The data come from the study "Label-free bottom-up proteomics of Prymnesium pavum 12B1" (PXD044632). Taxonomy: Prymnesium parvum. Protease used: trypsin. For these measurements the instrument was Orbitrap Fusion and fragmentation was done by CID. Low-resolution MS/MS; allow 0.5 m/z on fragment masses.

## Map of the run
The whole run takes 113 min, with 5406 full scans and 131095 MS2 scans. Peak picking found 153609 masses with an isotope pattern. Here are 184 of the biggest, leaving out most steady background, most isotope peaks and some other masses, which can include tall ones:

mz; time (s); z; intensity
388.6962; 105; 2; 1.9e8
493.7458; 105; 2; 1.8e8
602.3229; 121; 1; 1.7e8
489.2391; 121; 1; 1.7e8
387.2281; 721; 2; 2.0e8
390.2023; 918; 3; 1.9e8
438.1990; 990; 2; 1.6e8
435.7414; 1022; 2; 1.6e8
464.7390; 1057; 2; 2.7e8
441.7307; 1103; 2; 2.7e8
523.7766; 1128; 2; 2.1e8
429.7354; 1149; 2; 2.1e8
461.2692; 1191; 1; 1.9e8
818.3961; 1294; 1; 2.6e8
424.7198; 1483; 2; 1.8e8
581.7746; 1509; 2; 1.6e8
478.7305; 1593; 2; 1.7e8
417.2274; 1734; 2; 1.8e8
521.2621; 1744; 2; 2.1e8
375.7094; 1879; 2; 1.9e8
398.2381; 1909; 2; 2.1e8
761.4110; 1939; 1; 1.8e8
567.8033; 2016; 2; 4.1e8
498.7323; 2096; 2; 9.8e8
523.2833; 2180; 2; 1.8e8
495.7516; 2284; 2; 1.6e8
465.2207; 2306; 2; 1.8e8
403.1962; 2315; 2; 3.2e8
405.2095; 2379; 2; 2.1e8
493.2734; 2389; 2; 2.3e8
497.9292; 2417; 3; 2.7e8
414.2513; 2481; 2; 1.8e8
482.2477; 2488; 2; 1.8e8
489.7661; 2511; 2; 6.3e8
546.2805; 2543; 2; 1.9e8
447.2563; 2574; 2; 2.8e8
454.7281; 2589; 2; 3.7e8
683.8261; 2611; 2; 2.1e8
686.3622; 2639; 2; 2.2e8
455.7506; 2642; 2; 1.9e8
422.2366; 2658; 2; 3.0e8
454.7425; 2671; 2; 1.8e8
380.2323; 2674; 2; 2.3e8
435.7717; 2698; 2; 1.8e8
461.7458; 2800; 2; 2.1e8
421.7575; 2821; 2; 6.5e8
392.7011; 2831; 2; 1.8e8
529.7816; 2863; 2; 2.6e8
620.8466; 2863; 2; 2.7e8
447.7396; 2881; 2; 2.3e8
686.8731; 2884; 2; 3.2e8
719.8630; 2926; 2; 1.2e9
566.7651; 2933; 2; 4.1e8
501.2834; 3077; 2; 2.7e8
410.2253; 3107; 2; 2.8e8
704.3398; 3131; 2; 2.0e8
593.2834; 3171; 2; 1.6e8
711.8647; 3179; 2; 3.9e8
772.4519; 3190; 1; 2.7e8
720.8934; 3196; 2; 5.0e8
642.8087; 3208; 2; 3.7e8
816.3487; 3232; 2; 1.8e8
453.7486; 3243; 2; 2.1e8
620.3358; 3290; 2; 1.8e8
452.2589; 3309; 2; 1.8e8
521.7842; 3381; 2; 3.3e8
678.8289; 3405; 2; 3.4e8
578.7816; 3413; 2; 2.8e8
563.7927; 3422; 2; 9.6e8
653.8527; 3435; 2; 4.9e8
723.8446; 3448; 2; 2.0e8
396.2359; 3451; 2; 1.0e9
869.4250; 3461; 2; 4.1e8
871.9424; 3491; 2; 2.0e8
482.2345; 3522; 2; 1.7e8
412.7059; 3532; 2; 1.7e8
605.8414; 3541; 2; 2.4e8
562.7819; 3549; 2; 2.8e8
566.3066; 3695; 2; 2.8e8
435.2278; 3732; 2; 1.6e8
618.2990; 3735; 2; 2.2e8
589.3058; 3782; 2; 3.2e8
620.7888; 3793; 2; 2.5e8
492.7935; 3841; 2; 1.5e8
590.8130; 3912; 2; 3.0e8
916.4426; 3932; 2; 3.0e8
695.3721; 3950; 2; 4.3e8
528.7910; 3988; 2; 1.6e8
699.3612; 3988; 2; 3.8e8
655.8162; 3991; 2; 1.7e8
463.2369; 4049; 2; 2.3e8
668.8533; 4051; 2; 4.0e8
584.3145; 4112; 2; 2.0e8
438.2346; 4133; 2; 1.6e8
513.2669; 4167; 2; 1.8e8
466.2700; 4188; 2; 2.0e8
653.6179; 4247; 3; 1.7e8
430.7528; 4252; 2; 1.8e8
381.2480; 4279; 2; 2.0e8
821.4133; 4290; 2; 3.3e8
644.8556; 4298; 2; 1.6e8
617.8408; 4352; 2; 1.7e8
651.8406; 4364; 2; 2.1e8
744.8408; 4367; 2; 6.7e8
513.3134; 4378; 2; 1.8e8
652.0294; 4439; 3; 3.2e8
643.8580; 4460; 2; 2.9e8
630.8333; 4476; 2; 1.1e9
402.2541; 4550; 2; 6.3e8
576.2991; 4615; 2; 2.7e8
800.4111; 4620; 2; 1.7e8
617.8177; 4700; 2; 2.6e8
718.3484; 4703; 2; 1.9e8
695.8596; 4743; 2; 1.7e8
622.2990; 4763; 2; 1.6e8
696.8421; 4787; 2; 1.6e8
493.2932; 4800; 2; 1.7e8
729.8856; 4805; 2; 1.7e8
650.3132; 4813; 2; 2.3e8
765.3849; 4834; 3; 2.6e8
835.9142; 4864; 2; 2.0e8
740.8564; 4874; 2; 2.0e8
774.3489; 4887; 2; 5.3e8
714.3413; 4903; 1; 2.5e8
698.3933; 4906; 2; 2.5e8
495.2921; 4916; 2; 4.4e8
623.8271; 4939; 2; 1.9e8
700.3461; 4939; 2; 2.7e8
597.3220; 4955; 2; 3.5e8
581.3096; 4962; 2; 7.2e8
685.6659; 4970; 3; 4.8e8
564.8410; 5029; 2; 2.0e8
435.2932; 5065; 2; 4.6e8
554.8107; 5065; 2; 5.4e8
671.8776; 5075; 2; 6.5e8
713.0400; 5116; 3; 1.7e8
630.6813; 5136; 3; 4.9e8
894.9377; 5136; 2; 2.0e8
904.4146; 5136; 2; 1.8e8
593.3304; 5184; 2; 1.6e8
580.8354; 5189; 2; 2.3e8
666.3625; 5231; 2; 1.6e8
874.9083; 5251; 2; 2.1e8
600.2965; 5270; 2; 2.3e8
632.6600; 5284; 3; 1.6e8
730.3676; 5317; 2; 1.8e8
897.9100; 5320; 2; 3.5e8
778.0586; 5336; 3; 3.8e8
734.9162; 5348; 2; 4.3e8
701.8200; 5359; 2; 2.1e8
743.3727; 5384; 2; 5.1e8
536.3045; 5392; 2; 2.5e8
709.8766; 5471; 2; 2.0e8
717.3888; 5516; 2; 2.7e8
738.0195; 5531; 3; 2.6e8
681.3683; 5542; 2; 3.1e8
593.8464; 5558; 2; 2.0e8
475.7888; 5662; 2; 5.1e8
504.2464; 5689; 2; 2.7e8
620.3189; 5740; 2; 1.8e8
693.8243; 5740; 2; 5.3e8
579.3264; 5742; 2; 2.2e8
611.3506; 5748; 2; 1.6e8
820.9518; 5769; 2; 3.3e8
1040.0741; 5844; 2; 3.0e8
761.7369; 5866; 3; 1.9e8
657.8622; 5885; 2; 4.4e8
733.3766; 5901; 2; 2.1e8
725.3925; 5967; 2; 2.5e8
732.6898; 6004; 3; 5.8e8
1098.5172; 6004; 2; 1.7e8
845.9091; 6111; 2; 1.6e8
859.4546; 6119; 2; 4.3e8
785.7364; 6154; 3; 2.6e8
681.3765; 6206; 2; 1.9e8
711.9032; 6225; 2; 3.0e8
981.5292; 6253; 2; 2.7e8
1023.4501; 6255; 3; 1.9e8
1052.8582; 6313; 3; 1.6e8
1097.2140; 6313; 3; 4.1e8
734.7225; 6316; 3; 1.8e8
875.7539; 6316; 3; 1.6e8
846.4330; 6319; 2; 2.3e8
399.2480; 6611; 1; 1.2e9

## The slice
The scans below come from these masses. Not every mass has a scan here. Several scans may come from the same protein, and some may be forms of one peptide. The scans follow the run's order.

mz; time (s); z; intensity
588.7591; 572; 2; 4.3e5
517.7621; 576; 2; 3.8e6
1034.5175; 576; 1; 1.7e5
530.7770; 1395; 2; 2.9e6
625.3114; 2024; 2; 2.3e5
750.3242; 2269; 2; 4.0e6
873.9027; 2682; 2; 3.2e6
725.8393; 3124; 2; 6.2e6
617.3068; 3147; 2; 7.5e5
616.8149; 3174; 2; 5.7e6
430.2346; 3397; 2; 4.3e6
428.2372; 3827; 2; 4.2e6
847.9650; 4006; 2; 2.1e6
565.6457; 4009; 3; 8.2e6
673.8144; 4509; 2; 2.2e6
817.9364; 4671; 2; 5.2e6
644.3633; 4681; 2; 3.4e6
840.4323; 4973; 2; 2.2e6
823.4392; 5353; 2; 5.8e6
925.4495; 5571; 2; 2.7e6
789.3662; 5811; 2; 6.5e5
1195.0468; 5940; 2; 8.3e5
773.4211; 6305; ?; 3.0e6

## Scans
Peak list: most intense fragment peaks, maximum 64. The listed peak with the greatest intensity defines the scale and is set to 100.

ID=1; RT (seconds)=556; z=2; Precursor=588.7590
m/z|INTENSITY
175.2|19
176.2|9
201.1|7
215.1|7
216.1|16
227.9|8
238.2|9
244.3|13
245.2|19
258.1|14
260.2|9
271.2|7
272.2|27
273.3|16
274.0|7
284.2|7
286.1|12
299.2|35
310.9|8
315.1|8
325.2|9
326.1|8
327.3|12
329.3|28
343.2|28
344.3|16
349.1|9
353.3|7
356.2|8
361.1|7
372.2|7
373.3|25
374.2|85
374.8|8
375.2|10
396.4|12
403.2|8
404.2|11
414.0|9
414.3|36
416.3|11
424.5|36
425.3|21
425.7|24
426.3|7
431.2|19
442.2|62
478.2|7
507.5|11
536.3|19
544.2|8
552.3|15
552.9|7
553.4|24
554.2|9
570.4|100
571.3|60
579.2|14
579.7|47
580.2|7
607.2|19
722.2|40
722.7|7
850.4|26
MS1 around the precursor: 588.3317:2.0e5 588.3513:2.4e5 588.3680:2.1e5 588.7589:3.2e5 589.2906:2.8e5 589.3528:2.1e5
ID: YYKDEESSR
Probability: 99%
Also possible: none
Protein: Calmodulin (AB1Y20_001329, A0AB34KD48)
Peaks accounted for:
175.2,y1
245.2,y2-17
299.2,a2
327.3,b2
349.1,y3
478.2,y4
507.5,y8(2+)
552.3,b4-18
570.4,b4
579.7,p-18(2+)
607.2,y5
722.2,y6
850.4,y7

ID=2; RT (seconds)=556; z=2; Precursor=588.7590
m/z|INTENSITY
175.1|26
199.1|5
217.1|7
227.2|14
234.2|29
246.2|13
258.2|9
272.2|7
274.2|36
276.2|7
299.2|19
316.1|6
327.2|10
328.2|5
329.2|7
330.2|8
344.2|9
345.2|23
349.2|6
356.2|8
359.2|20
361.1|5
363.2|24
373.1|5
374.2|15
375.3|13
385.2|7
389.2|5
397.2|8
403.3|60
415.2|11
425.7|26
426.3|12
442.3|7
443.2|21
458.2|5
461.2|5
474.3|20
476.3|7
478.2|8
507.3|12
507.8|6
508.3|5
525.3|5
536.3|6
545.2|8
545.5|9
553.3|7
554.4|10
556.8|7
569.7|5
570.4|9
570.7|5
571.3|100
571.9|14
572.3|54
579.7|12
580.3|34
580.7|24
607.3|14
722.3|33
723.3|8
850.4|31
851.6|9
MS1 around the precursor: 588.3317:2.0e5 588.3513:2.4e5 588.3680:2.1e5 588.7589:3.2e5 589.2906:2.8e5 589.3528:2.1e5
The same precursor as scan 1 and at about the same time. The peaks in common include that scan's b4, y1, y3, y4, y5, y6, y7 and y8(2+).
ID: YYKDEESSR
Probability: 99%
Also possible: none
Protein: Calmodulin (AB1Y20_001329, A0AB34KD48)
Peaks accounted for:
175.1,y1
299.2,a2
327.2,b2
349.2,y3
425.7,y7(2+)
461.2,y4-17
478.2,y4
507.3,y8(2+)
553.3,b4-17
570.4,b4
579.7,p-18(2+)
607.3,y5
722.3,y6
723.3,y6+i
850.4,y7
851.6,y7+i

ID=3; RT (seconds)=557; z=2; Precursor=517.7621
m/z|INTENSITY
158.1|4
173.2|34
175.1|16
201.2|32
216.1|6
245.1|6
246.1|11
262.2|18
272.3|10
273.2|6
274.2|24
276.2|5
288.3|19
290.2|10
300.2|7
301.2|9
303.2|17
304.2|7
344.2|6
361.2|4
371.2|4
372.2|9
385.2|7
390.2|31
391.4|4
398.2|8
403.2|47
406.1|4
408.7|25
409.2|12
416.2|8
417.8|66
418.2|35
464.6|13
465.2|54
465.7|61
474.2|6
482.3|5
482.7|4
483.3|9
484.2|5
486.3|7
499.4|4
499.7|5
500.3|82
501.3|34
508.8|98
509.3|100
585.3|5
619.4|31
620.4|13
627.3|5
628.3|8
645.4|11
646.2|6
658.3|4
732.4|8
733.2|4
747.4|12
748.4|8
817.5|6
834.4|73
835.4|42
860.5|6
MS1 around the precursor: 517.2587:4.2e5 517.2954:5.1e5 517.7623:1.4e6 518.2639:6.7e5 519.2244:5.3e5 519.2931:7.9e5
ID: SLSQTQSGAR
Probability: 99%
Also possible: none
Protein: Calmodulin (AB1Y20_001329, A0AB34KD48)
Peaks accounted for:
158.1,y1-17
173.2,a2
175.1,y1
201.2,b2
246.1,y2
288.3,b3
301.2,y6-18(2+)
303.2,y3
372.2,y4-18
390.2,y4
398.2,b4-18
408.7,y8-18(2+)
416.2,b4
417.8,y8(2+)
474.2,y9(2+)
499.4,b5-18
508.8,p-18(2+)
619.4,y6
620.4,y6+i
627.3,b6-18
628.3,b6-17
645.4,b6
646.2,b6+i
732.4,b7
733.2,b7+i
747.4,y7
817.5,y8-17
834.4,y8
835.4,y8+i
860.5,b9

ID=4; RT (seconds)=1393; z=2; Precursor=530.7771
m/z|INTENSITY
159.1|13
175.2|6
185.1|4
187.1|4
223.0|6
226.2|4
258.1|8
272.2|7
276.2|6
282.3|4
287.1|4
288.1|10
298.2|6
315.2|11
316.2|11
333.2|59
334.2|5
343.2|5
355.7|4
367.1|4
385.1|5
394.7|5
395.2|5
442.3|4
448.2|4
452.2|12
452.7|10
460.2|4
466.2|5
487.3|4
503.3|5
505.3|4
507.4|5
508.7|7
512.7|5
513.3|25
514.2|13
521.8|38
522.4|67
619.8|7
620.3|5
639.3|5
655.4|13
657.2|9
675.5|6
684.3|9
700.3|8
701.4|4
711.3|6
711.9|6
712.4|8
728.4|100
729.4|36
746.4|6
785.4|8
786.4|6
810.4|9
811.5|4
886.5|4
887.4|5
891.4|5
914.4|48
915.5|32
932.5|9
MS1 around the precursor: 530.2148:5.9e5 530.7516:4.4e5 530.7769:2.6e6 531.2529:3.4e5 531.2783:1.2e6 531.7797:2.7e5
ID: RGEVNTAWK
Probability: 99%
Also possible: none
Protein: Calmodulin (AB1Y20_001329, A0AB34KD48)
Peaks accounted for:
159.1,imm. W
315.2,a3 or y2-18
333.2,y2
343.2,b3
442.3,b4
452.7,y8(2+)
487.3,y4-18
505.3,y4
521.8,p-18(2+)
639.3,b6-18
657.2,b6
711.3,b7-17
728.4,b7
729.4,b7+i
887.4,y8-17
914.4,b8
915.5,b8+i

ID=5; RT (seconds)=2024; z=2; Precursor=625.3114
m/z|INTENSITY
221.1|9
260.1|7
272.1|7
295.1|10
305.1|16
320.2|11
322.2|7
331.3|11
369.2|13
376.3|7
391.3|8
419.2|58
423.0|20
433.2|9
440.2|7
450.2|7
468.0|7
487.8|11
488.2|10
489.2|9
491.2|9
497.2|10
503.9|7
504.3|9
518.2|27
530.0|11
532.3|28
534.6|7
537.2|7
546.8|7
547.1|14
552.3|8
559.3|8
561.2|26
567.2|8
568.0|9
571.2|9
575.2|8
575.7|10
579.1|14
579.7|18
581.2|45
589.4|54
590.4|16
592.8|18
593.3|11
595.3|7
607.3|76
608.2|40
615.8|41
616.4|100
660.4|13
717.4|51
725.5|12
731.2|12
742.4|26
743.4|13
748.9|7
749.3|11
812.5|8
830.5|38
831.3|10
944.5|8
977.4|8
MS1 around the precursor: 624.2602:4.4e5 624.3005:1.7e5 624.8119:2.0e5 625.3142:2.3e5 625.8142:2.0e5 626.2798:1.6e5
ID: VGDM(ox)IQAVNGTK at M+1
Probability: 99%
Also possible: none
Protein: Calmodulin (AB1Y20_001329, A0AB34KD48)
Peaks accounted for:
272.1,b3
305.1,y3
419.2,b4 or y4
504.3,a5
518.2,y5
532.3,b5
547.1,y10(2+)
575.2,y11(2+)
589.4,y6
590.4,y6+i
615.8,p-18(2+)
660.4,b6
717.4,y7
731.2,b7
812.5,b8-18 or y8-18
830.5,y8
831.3,y8+i
944.5,b9
977.4,y9

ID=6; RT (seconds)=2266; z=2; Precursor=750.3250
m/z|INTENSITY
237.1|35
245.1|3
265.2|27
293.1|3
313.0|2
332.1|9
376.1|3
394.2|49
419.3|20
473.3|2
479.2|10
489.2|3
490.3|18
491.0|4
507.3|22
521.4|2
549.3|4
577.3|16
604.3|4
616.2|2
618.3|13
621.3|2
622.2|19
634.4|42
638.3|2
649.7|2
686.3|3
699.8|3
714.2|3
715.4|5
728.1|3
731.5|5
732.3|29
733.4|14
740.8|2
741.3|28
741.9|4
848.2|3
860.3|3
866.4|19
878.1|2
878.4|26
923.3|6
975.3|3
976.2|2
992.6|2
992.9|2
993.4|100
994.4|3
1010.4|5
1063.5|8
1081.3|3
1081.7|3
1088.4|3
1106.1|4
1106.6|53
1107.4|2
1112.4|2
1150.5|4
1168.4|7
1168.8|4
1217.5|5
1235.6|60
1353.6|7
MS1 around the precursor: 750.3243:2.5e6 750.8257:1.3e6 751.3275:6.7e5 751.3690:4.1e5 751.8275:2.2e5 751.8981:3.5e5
ID: TYEIDEDGSASGQK
Probability: 99%
Also possible: none
Protein: Calmodulin (AB1Y20_001329, A0AB34KD48)
Peaks accounted for:
237.1,a2
265.2,b2
332.1,y3
376.1,b3-18
394.2,b3
419.3,y4
473.3,y5-17
479.2,a4
489.2,b4-18
490.3,y5
507.3,b4
577.3,y6
604.3,b5-18
618.3,y12(2+)
622.2,b5
634.4,y7
699.8,y13(2+)
732.3,y8-17
741.3,p-18(2+)
860.3,y9-18
866.4,b7
878.4,y9
923.3,b8
993.4,y10
994.4,y10+i
1010.4,b9
1063.5,b10-18
1106.6,y11
1150.5,b11-18
1168.4,b11
1217.5,y12-18
1235.6,y12
1353.6,b13

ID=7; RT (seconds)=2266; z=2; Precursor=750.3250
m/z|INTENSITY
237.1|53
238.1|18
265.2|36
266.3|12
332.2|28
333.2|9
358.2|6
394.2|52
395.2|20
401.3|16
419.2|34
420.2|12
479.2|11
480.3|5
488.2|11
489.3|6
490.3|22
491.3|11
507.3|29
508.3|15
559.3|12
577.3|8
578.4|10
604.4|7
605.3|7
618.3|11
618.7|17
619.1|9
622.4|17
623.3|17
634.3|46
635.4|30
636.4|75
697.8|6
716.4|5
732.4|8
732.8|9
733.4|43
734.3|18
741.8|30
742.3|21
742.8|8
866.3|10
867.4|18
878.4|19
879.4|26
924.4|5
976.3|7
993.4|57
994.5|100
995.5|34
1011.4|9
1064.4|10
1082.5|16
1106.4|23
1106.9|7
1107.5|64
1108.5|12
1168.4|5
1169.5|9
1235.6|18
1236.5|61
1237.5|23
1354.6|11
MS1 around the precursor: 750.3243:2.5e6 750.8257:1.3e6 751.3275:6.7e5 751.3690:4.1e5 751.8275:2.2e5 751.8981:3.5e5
Same precursor as scan 6 and at about the same time. Shared peaks include scan 6's y5, y6, y7, y9, y10, y11, y12 and y12(2+).
ID: TYEIDEDGSASGQK
Probability: 99%
Also possible: none
Protein: Calmodulin (AB1Y20_001329, A0AB34KD48)
Peaks accounted for:
237.1,a2
265.2,b2
332.2,y3
394.2,b3
401.3,y4-18
419.2,y4
420.2,y4+i
479.2,a4
490.3,y5
507.3,b4
559.3,y6-18
577.3,y6
604.4,b5-18
605.3,b5-17
618.3,y12(2+)
622.4,b5
634.3,y7
732.4,y8-17
733.4,b6-18
734.3,b6-18+i
866.3,b7
878.4,y9
976.3,y10-17
993.4,y10
1106.4,y11
1168.4,b11
1235.6,y12

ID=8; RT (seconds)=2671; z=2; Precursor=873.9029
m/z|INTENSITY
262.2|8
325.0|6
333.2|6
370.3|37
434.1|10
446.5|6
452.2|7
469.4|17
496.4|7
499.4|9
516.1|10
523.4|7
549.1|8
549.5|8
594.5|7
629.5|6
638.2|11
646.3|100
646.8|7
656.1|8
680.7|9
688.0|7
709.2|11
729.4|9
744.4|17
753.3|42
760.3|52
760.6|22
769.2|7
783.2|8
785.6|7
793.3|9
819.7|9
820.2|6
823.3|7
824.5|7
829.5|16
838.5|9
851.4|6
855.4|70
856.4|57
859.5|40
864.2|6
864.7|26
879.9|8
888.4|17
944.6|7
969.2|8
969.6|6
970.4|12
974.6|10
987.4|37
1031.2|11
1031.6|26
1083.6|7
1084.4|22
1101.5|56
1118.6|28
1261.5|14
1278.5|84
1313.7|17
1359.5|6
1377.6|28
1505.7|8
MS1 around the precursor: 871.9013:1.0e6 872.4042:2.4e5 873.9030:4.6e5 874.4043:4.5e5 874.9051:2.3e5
ID: LQQVC(cam)SGDVNPDTASR
Probability: 99%
Also possible: none
Protein: Calmodulin (AB1Y20_001329, A0AB34KD48)
Peaks accounted for:
262.2,y2
333.2,y3
370.3,b3
452.2,b4-17
469.4,b4
549.5,y5
646.3,y6
744.4,y14-18(2+)
753.3,y14(2+)
760.3,y7
859.5,y8
864.7,p-18(2+)
888.4,b8
969.6,b9-18
970.4,b9-17
974.6,y9
987.4,b9
1031.6,y10
1083.6,b10-18
1084.4,b10-17
1101.5,b10
1118.6,y11
1261.5,y12-17
1278.5,y12
1313.7,b12
1359.5,y13-18
1377.6,y13
1505.7,y14

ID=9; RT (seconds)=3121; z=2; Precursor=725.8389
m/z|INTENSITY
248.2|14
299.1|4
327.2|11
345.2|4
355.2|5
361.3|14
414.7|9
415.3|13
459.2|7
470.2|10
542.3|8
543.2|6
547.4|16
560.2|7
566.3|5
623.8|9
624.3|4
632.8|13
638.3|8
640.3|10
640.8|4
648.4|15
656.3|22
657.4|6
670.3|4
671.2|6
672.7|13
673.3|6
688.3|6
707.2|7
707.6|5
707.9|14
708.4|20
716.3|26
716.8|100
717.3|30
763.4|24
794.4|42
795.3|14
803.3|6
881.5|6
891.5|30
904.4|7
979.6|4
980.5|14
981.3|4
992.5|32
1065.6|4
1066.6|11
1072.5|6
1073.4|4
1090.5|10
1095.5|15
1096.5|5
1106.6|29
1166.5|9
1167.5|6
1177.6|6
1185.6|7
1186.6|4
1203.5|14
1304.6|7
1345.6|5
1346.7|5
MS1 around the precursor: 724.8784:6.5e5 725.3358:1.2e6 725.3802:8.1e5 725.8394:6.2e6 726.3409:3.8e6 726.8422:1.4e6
ID: ADSANTQDTWITK
Probability: 99%
Also possible: none
Protein: Calmodulin (AB1Y20_001329, A0AB34KD48)
Peaks accounted for:
248.2,y2
327.2,b4-18
345.2,b4
361.3,y3
459.2,b5
542.3,b6-18
547.4,y4
560.2,b6
623.8,y11-18(2+)
632.8,y11(2+)
648.4,y5
670.3,b7-18
671.2,b7-17
688.3,b7
716.8,p-18(2+)
763.4,y6
803.3,b8
891.5,y7
904.4,b9
992.5,y8
1072.5,b10-18
1090.5,b10
1106.6,y9
1177.6,y10
1185.6,b11-18
1203.5,b11
1304.6,b12

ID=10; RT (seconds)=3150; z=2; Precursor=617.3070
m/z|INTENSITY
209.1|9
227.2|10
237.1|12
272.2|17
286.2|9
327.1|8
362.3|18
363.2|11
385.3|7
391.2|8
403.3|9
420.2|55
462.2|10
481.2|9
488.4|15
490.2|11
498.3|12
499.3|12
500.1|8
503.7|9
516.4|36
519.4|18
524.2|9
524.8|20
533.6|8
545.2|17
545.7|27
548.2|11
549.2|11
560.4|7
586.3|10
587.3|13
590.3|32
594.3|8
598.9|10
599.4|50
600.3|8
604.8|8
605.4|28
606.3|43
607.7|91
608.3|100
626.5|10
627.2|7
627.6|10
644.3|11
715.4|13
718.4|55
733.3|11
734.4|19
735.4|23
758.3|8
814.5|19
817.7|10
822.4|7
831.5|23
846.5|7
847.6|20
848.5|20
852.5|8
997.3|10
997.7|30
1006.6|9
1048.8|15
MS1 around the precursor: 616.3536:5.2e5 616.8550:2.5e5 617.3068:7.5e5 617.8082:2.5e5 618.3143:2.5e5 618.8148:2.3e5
ID: VGDMIQAVN(deam)GTK
Probability: 95%
Also possible: none
Protein: Calmodulin (AB1Y20_001329, A0AB34KD48)
Peaks accounted for:
272.2,b3
385.3,b4-18
403.3,b4 or y4-17
420.2,y4
488.4,a5
498.3,b5-18
516.4,b5
519.4,y5
590.3,y6
608.3,p-18(2+)
627.2,b6-17
644.3,b6
715.4,b7
718.4,y7
814.5,b8
831.5,y8

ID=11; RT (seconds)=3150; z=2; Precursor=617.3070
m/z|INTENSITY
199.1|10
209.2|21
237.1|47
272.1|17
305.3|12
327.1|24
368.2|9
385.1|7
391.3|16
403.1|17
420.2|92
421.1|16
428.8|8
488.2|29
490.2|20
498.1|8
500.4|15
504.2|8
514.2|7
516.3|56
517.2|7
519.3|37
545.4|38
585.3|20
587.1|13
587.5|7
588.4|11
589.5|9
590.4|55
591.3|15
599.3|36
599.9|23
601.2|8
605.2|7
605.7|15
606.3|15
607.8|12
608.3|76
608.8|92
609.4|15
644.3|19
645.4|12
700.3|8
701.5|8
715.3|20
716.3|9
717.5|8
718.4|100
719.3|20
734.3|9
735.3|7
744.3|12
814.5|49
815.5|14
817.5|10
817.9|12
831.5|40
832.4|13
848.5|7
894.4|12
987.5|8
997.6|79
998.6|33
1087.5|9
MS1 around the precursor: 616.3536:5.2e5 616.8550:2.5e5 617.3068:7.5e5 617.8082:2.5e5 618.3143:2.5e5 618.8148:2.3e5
The same precursor as scan 10 and at about the same time. The peaks in common include scan 10's b6, b7, b8, y4, y5, y6, y7 and y8.
ID: VGDMIQAVN(deam)GTK
Probability: 98%
Also possible: none
Protein: Calmodulin (AB1Y20_001329, A0AB34KD48)
Peaks accounted for:
272.1,b3
305.3,y3
385.1,b4-18
403.1,b4
420.2,y4
421.1,y4+i
488.2,a5
498.1,b5-18
516.3,b5
517.2,b5+i
519.3,y5
590.4,y6
591.3,y6+i
608.8,p-18(2+)
644.3,b6
715.3,b7
716.3,b7+i
718.4,y7
719.3,y7+i
814.5,b8
815.5,b8+i
831.5,y8
832.4,y8+i
1087.5,b11

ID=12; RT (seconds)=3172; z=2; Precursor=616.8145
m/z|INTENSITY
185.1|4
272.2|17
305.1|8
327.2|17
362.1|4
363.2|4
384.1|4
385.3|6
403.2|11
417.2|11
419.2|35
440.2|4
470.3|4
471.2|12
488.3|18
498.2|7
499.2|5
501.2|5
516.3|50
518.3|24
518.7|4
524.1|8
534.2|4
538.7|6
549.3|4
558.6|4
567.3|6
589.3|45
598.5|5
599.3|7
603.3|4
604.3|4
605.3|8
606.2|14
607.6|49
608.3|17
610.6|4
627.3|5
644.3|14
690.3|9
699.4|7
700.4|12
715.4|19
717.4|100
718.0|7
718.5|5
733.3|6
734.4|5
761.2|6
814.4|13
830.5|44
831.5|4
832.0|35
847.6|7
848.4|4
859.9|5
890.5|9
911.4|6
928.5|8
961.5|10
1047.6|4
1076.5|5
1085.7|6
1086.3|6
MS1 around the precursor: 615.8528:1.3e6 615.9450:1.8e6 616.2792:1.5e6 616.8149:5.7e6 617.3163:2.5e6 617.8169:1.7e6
Relative to scan 10, this peptide measures about 0.99 Da lighter. Recurring here: that scan's b3, b5, b6, b7 and b8.
ID: VGDMIQAVNGTK
Probability: 99%
Also possible: none
Protein: Calmodulin (AB1Y20_001329, A0AB34KD48)
Peaks accounted for:
272.2,b3
305.1,y3
385.3,b4-18
403.2,b4
419.2,y4
488.3,a5
498.2,b5-18
501.2,y5-17
516.3,b5
518.3,y5
567.3,y11(2+)
589.3,y6
607.6,p-18(2+)
627.3,b6-17
644.3,b6
699.4,y7-18
700.4,y7-17
715.4,b7
717.4,y7
814.4,b8
830.5,y8
831.5,y8+i
911.4,b9-17
928.5,b9
961.5,y9
1076.5,y10

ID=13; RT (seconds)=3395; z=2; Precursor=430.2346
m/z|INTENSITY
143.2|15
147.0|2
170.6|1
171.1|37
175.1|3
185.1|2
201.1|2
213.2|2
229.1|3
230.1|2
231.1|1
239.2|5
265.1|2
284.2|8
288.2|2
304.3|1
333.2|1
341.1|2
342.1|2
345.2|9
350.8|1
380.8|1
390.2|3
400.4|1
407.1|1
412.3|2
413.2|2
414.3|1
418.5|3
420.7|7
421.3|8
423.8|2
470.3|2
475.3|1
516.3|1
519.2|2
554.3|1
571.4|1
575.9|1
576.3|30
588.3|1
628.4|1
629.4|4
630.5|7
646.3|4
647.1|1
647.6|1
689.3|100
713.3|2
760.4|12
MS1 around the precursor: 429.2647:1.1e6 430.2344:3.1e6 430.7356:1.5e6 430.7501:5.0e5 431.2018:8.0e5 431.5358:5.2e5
ID: VALGEGWK
Probability: 99%
Also possible: none
Protein: Calmodulin (AB1Y20_001329, A0AB34KD48)
Peaks accounted for:
143.2,a2
147.0,y1
171.1,b2
284.2,b3
341.1,b4
345.2,y6(2+)
390.2,y3
421.3,p-18(2+)
519.2,y4
576.3,y5
689.3,y6
713.3,b7
760.4,y7

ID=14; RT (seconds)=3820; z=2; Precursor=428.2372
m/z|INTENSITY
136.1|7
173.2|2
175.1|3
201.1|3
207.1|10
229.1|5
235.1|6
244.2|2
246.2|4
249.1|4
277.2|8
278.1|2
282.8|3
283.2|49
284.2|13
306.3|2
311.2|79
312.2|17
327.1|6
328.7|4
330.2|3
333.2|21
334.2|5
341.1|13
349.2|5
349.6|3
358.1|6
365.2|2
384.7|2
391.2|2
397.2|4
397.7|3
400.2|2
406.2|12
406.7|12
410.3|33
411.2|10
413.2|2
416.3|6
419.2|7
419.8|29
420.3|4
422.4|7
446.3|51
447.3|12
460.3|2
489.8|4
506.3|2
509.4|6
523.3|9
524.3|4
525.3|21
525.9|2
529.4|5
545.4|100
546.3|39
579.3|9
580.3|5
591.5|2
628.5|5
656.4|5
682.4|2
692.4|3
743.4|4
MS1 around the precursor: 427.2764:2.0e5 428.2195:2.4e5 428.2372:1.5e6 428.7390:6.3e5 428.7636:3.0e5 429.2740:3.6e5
ID: YFVLSAR
Probability: 99%
Also possible: none
Protein: Calmodulin (AB1Y20_001329, A0AB34KD48)
Peaks accounted for:
175.1,y1
246.2,y2
283.2,a2
311.2,b2
333.2,y3
410.3,b3
411.2,b3+i
446.3,y4
447.3,y4+i
523.3,b4
524.3,b4+i
545.4,y5
546.3,y5+i
692.4,y6

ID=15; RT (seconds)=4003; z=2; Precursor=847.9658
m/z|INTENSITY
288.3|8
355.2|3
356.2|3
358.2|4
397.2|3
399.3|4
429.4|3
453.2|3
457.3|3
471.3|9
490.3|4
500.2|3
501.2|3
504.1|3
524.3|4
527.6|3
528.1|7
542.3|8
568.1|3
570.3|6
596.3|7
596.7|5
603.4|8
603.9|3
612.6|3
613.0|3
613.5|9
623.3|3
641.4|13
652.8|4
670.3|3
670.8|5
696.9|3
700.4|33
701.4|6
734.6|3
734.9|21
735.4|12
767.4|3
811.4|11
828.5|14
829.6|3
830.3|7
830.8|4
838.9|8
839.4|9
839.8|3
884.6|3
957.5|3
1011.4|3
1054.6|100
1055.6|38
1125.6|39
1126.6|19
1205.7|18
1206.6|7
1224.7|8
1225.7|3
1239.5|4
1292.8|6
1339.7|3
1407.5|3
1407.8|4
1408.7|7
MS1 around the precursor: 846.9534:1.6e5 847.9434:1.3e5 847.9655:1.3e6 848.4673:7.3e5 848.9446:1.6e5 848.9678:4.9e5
ID: LLEDVAPEKPVSEIR
Probability: 99%
Also possible: none
Protein: Calmodulin (AB1Y20_001329, A0AB34KD48)
Peaks accounted for:
288.3,y2
399.3,y3-18
453.2,b4-18
471.3,b4
542.3,a5
570.3,b5
603.4,y5
613.0,y11(2+)
623.3,b6-18
641.4,b6
700.4,y6
701.4,y6+i
734.9,y13(2+)
811.4,y7-17
828.5,y7
829.6,y7+i
957.5,y8
1054.6,y9
1055.6,y9+i
1125.6,y10
1126.6,y10+i
1224.7,y11
1225.7,y11+i
1339.7,y12
1407.8,b13

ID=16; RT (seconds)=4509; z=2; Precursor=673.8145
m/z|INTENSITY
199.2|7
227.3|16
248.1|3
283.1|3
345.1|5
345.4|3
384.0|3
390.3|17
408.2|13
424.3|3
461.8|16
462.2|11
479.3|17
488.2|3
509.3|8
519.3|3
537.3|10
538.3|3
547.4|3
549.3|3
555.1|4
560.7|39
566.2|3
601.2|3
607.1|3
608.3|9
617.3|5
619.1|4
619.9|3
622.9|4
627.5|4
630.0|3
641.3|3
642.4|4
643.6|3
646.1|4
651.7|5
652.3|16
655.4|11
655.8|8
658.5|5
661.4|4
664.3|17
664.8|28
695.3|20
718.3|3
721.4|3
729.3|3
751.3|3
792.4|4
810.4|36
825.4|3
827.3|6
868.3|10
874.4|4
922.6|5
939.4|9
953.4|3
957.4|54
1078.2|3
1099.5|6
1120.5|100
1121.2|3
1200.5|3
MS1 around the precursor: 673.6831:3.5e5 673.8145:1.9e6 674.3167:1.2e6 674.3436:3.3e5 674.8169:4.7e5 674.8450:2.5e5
ID: LLYFDSEAC(cam)TK
Probability: 99%
Also possible: none
Protein: Calmodulin (AB1Y20_001329, A0AB34KD48)
Peaks accounted for:
199.2,a2
227.3,b2
248.1,y2
390.3,b3
408.2,y3
462.2,y4-17
479.3,y4
509.3,a4
519.3,b4-18
537.3,b4
538.3,b4+i
560.7,y9(2+)
608.3,y5
617.3,y10(2+)
652.3,b5
664.8,p-18(2+)
695.3,y6
721.4,b6-18
792.4,y7-18
810.4,y7
868.3,b7
939.4,b8 or y8-18
957.4,y8
1099.5,b9
1120.5,y9
1200.5,b10

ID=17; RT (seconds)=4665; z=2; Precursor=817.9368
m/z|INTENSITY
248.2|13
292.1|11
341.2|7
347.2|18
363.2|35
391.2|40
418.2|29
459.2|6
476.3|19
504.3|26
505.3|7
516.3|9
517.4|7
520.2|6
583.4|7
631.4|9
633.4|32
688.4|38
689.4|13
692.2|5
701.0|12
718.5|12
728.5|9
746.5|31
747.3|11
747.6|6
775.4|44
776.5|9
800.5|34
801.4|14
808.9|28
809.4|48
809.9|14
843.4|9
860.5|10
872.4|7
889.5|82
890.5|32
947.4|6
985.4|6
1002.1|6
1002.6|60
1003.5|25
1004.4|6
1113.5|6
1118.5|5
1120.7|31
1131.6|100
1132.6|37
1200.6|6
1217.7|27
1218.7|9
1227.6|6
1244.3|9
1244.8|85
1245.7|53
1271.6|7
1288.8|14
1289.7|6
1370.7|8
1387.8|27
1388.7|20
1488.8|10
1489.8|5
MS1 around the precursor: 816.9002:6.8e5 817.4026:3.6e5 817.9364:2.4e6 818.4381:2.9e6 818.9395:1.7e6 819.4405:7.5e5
ID: YAGVIELNSGNVAVTK
Probability: 99%
Also possible: none
Protein: Calmodulin (AB1Y20_001329, A0AB34KD48)
Peaks accounted for:
248.2,y2
292.1,b3
347.2,y3
363.2,a4
391.2,b4
418.2,y4
476.3,a5
504.3,b5
505.3,b5+i
517.4,y5
631.4,y6
633.4,b6
688.4,y7
689.4,y7+i
701.0,y14(2+)
718.5,a7
728.5,b7-18
746.5,b7
775.4,y8
776.5,y8+i
809.4,p-18(2+)
843.4,b8-17
860.5,b8
872.4,y9-17
889.5,y9
890.5,y9+i
947.4,b9
1002.6,y10
1003.5,y10+i
1113.5,y11-18
1118.5,b11
1131.6,y11
1132.6,y11+i
1200.6,b12-17
1217.7,b12
1218.7,b12+i
1227.6,y12-17
1244.8,y12
1245.7,y12+i
1271.6,b13-17
1288.8,b13
1289.7,b13+i
1370.7,b14-17
1387.8,b14
1388.7,b14+i
1488.8,b15
1489.8,b15+i

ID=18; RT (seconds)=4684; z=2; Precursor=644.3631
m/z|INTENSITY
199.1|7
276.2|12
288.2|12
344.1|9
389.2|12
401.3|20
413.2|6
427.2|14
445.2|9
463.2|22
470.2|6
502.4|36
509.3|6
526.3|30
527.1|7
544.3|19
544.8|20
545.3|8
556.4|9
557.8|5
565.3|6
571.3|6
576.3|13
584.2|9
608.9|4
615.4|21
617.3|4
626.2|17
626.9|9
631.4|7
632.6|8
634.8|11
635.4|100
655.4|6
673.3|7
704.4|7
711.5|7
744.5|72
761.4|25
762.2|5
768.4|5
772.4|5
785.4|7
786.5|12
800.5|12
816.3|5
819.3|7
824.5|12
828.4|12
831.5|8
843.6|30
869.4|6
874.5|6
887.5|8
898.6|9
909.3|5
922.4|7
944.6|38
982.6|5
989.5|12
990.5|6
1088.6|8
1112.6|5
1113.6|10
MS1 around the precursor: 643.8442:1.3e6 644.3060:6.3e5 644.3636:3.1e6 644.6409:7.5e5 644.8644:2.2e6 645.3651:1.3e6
ID: ASGQTVELTLIR
Probability: 99%
Also possible: none
Protein: Calmodulin (AB1Y20_001329, A0AB34KD48)
Peaks accounted for:
199.1,b3-17
288.2,y2
344.1,b4
401.3,y3
427.2,b5-18
445.2,b5
502.4,y4
526.3,b6-18
527.1,b6-18+i
544.3,b6
556.4,y10-18(2+)
565.3,y10(2+)
608.9,y11(2+)
615.4,y5
635.4,p-18(2+)
655.4,b7-18
673.3,b7
744.5,y6
768.4,b8-18
786.5,b8
843.6,y7
869.4,b9-18
887.5,b9
944.6,y8
982.6,b10-18
1112.6,y10-17
1113.6,b11

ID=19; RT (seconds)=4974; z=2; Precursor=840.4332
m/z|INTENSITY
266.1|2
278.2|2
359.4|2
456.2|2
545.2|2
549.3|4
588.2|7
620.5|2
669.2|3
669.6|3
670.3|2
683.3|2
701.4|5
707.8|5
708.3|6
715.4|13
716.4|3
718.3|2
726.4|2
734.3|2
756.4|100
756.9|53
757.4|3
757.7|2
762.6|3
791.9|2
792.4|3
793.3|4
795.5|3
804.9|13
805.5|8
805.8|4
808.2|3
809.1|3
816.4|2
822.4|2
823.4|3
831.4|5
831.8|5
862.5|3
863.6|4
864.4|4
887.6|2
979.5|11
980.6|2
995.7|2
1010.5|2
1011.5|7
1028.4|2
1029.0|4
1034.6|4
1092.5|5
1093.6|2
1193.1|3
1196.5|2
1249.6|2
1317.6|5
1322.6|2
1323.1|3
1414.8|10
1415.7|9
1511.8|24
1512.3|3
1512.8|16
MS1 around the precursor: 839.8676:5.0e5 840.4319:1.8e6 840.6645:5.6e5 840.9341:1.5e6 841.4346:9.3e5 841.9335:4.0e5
ID: APPPPADVTTIAAAEMK
Probability: 99%
Also possible: none
Protein: Calmodulin (AB1Y20_001329, A0AB34KD48)
Peaks accounted for:
266.1,b3
278.2,y2
549.3,y5
620.5,y6
715.4,y7-18
756.4,y15(2+)
804.9,y16(2+)
816.4,y8-18
1034.6,y10
1317.6,y13
1414.8,y14
1415.7,y14+i
1511.8,y15

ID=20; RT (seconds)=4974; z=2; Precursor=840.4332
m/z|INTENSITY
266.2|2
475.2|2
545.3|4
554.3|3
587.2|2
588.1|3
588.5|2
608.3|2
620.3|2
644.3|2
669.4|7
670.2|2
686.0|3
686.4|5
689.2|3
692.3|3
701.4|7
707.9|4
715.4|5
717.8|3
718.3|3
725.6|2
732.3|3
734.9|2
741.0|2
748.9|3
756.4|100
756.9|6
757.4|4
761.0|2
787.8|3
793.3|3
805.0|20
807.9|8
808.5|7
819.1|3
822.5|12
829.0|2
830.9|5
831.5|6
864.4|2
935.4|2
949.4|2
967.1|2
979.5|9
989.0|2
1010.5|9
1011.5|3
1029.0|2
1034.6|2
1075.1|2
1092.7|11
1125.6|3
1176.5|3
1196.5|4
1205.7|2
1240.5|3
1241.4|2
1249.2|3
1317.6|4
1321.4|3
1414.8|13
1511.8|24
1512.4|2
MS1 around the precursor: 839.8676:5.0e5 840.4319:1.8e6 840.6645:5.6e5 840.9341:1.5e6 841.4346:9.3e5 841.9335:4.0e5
Same precursor as scan 19 and at about the same time. Recurring here: scan 19's b3, y6, y10, y13, y14, y15, y15(2+) and y16(2+).
ID: APPPPADVTTIAAAEMK
Probability: 90%
Also possible: none
Protein: Calmodulin (AB1Y20_001329, A0AB34KD48)
Peaks accounted for:
266.2,b3
620.3,y6
707.9,y14(2+)
715.4,y7-18
756.4,y15(2+)
805.0,y16(2+)
831.5,p-18(2+)
935.4,y9
1034.6,y10
1317.6,y13
1414.8,y14
1511.8,y15

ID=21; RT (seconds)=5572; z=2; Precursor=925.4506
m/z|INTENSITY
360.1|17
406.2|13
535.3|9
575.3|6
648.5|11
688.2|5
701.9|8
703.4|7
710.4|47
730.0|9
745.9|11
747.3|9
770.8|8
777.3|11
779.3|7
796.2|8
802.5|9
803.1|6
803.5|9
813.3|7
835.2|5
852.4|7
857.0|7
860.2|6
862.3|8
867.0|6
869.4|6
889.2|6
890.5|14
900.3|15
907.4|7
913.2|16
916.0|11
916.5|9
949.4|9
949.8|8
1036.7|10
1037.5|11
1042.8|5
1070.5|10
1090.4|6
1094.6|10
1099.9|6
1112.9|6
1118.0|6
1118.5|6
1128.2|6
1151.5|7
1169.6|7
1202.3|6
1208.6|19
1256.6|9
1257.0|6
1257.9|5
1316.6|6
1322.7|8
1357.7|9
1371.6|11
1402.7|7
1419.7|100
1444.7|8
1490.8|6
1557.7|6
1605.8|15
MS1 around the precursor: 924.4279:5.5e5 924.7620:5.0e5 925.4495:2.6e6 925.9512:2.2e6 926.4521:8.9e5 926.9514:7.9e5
ID: MIDAPNGGGFLEIETASK
Probability: 99%
Also possible: none
Protein: Calmodulin (AB1Y20_001329, A0AB34KD48)
Peaks accounted for:
360.1,b3
406.2,y4
535.3,y5
648.5,y6
710.4,y14(2+)
745.9,y15(2+)
777.3,y7
796.2,b9-17
813.3,b9
860.2,y17(2+)
890.5,y8
916.5,p-18(2+)
1037.5,y9
1094.6,y10
1151.5,y11
1208.6,y12
1322.7,y13
1402.7,y14-17
1419.7,y14
1444.7,b14
1490.8,y15
1605.8,y16

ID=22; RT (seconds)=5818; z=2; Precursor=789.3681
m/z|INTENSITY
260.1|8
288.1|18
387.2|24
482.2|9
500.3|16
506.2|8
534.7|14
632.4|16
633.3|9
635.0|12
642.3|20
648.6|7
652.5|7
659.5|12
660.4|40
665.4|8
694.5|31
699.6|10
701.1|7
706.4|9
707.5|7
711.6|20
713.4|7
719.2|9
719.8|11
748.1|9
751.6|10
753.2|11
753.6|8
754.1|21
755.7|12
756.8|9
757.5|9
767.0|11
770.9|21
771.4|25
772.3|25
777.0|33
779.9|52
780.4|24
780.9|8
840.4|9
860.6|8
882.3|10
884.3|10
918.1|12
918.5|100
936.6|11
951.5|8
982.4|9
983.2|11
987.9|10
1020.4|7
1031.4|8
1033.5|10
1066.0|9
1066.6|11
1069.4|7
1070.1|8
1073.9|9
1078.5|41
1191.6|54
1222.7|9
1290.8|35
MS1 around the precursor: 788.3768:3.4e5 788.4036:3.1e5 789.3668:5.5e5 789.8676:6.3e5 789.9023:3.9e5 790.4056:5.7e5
ID: TWVLC(cam)PDGELEMK
Probability: 99%
Also possible: none
Protein: Calmodulin (AB1Y20_001329, A0AB34KD48)
Peaks accounted for:
260.1,a2 or y2-18
288.1,b2
387.2,b3
482.2,b4-18
500.3,b4
632.4,a5 or y5-17
642.3,b5-18
660.4,b5
706.4,y6
757.5,b6
779.9,p-18(2+)
918.5,y8
1078.5,y9
1191.6,y10
1290.8,y11

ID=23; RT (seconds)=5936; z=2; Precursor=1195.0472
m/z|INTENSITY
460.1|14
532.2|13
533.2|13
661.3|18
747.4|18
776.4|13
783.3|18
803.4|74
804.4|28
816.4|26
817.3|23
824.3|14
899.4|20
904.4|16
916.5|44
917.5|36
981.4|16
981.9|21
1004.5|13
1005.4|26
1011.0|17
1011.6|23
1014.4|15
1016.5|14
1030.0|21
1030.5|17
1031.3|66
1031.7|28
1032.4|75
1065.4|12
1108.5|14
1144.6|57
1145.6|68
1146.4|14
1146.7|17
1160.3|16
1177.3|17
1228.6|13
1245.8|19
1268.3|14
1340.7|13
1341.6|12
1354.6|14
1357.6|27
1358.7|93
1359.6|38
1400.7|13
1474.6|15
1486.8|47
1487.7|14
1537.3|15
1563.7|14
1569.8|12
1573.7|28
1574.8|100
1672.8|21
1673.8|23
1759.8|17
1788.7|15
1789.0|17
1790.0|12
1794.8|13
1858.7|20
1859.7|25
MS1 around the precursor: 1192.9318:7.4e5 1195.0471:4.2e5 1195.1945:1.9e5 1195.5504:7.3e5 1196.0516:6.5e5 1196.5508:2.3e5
ID: SEDQAADVSEGGVIDLGDVDEIR
Probability: 99%
Also possible: none
Protein: Calmodulin (AB1Y20_001329, A0AB34KD48)
Peaks accounted for:
460.1,b4
532.2,y4
803.4,y7
804.4,y7+i
816.4,b8
899.4,y8-17
916.5,y8
1004.5,a10
1014.4,b10-18
1032.4,b10
1144.6,y10
1228.6,b13-17
1357.6,y13
1358.7,b14
1359.6,b14+i
1486.8,y14
1487.7,y14+i
1569.8,b16-17
1573.7,y15
1672.8,y16
1673.8,y16+i

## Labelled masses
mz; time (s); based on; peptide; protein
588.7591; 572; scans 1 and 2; YYKDEESSR; Calmodulin (A0AB34KD48)
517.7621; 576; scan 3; SLSQTQSGAR; Calmodulin (A0AB34KD48)
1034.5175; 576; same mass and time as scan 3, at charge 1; SLSQTQSGAR; Calmodulin (A0AB34KD48)
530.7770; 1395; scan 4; RGEVNTAWK; Calmodulin (A0AB34KD48)
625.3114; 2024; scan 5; VGDM(ox)IQAVNGTK at M+1; Calmodulin (A0AB34KD48)
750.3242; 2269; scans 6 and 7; TYEIDEDGSASGQK; Calmodulin (A0AB34KD48)
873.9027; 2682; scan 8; LQQVC(cam)SGDVNPDTASR; Calmodulin (A0AB34KD48)
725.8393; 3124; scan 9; ADSANTQDTWITK; Calmodulin (A0AB34KD48)
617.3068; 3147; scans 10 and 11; VGDMIQAVN(deam)GTK; Calmodulin (A0AB34KD48)
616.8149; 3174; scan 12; VGDMIQAVNGTK; Calmodulin (A0AB34KD48)
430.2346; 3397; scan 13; VALGEGWK; Calmodulin (A0AB34KD48)
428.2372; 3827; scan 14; YFVLSAR; Calmodulin (A0AB34KD48)
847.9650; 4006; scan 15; LLEDVAPEKPVSEIR; Calmodulin (A0AB34KD48)
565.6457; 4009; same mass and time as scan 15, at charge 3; LLEDVAPEKPVSEIR; Calmodulin (A0AB34KD48)
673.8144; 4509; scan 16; LLYFDSEAC(cam)TK; Calmodulin (A0AB34KD48)
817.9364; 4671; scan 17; YAGVIELNSGNVAVTK; Calmodulin (A0AB34KD48)
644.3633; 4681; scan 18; ASGQTVELTLIR; Calmodulin (A0AB34KD48)
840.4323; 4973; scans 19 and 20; APPPPADVTTIAAAEMK; Calmodulin (A0AB34KD48)
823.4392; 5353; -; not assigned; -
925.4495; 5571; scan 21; MIDAPNGGGFLEIETASK; Calmodulin (A0AB34KD48)
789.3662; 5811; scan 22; TWVLC(cam)PDGELEMK; Calmodulin (A0AB34KD48)
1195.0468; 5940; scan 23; SEDQAADVSEGGVIDLGDVDEIR; Calmodulin (A0AB34KD48)
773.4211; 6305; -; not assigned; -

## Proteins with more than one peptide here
- Scans 1, 2, 3, 4, 5, 6, 7, 8, 9, 10, 11, 12, 13, 14, 15, 16, 17, 18, 19, 20, 21, 22 and 23: 17 peptides of Calmodulin (AB1Y20_001329, A0AB34KD48). These scans cover residues 975-986, 999-1010, 1068-1085, 1145-1155, 1355-1362, 1365-1371, 1390-1412, 1432-1460, 1464-1480, 1564-1578, 1650-1662, 1691-1714, 1731-1739, 1753-1761 and 1765-1780 of its 1949 residues.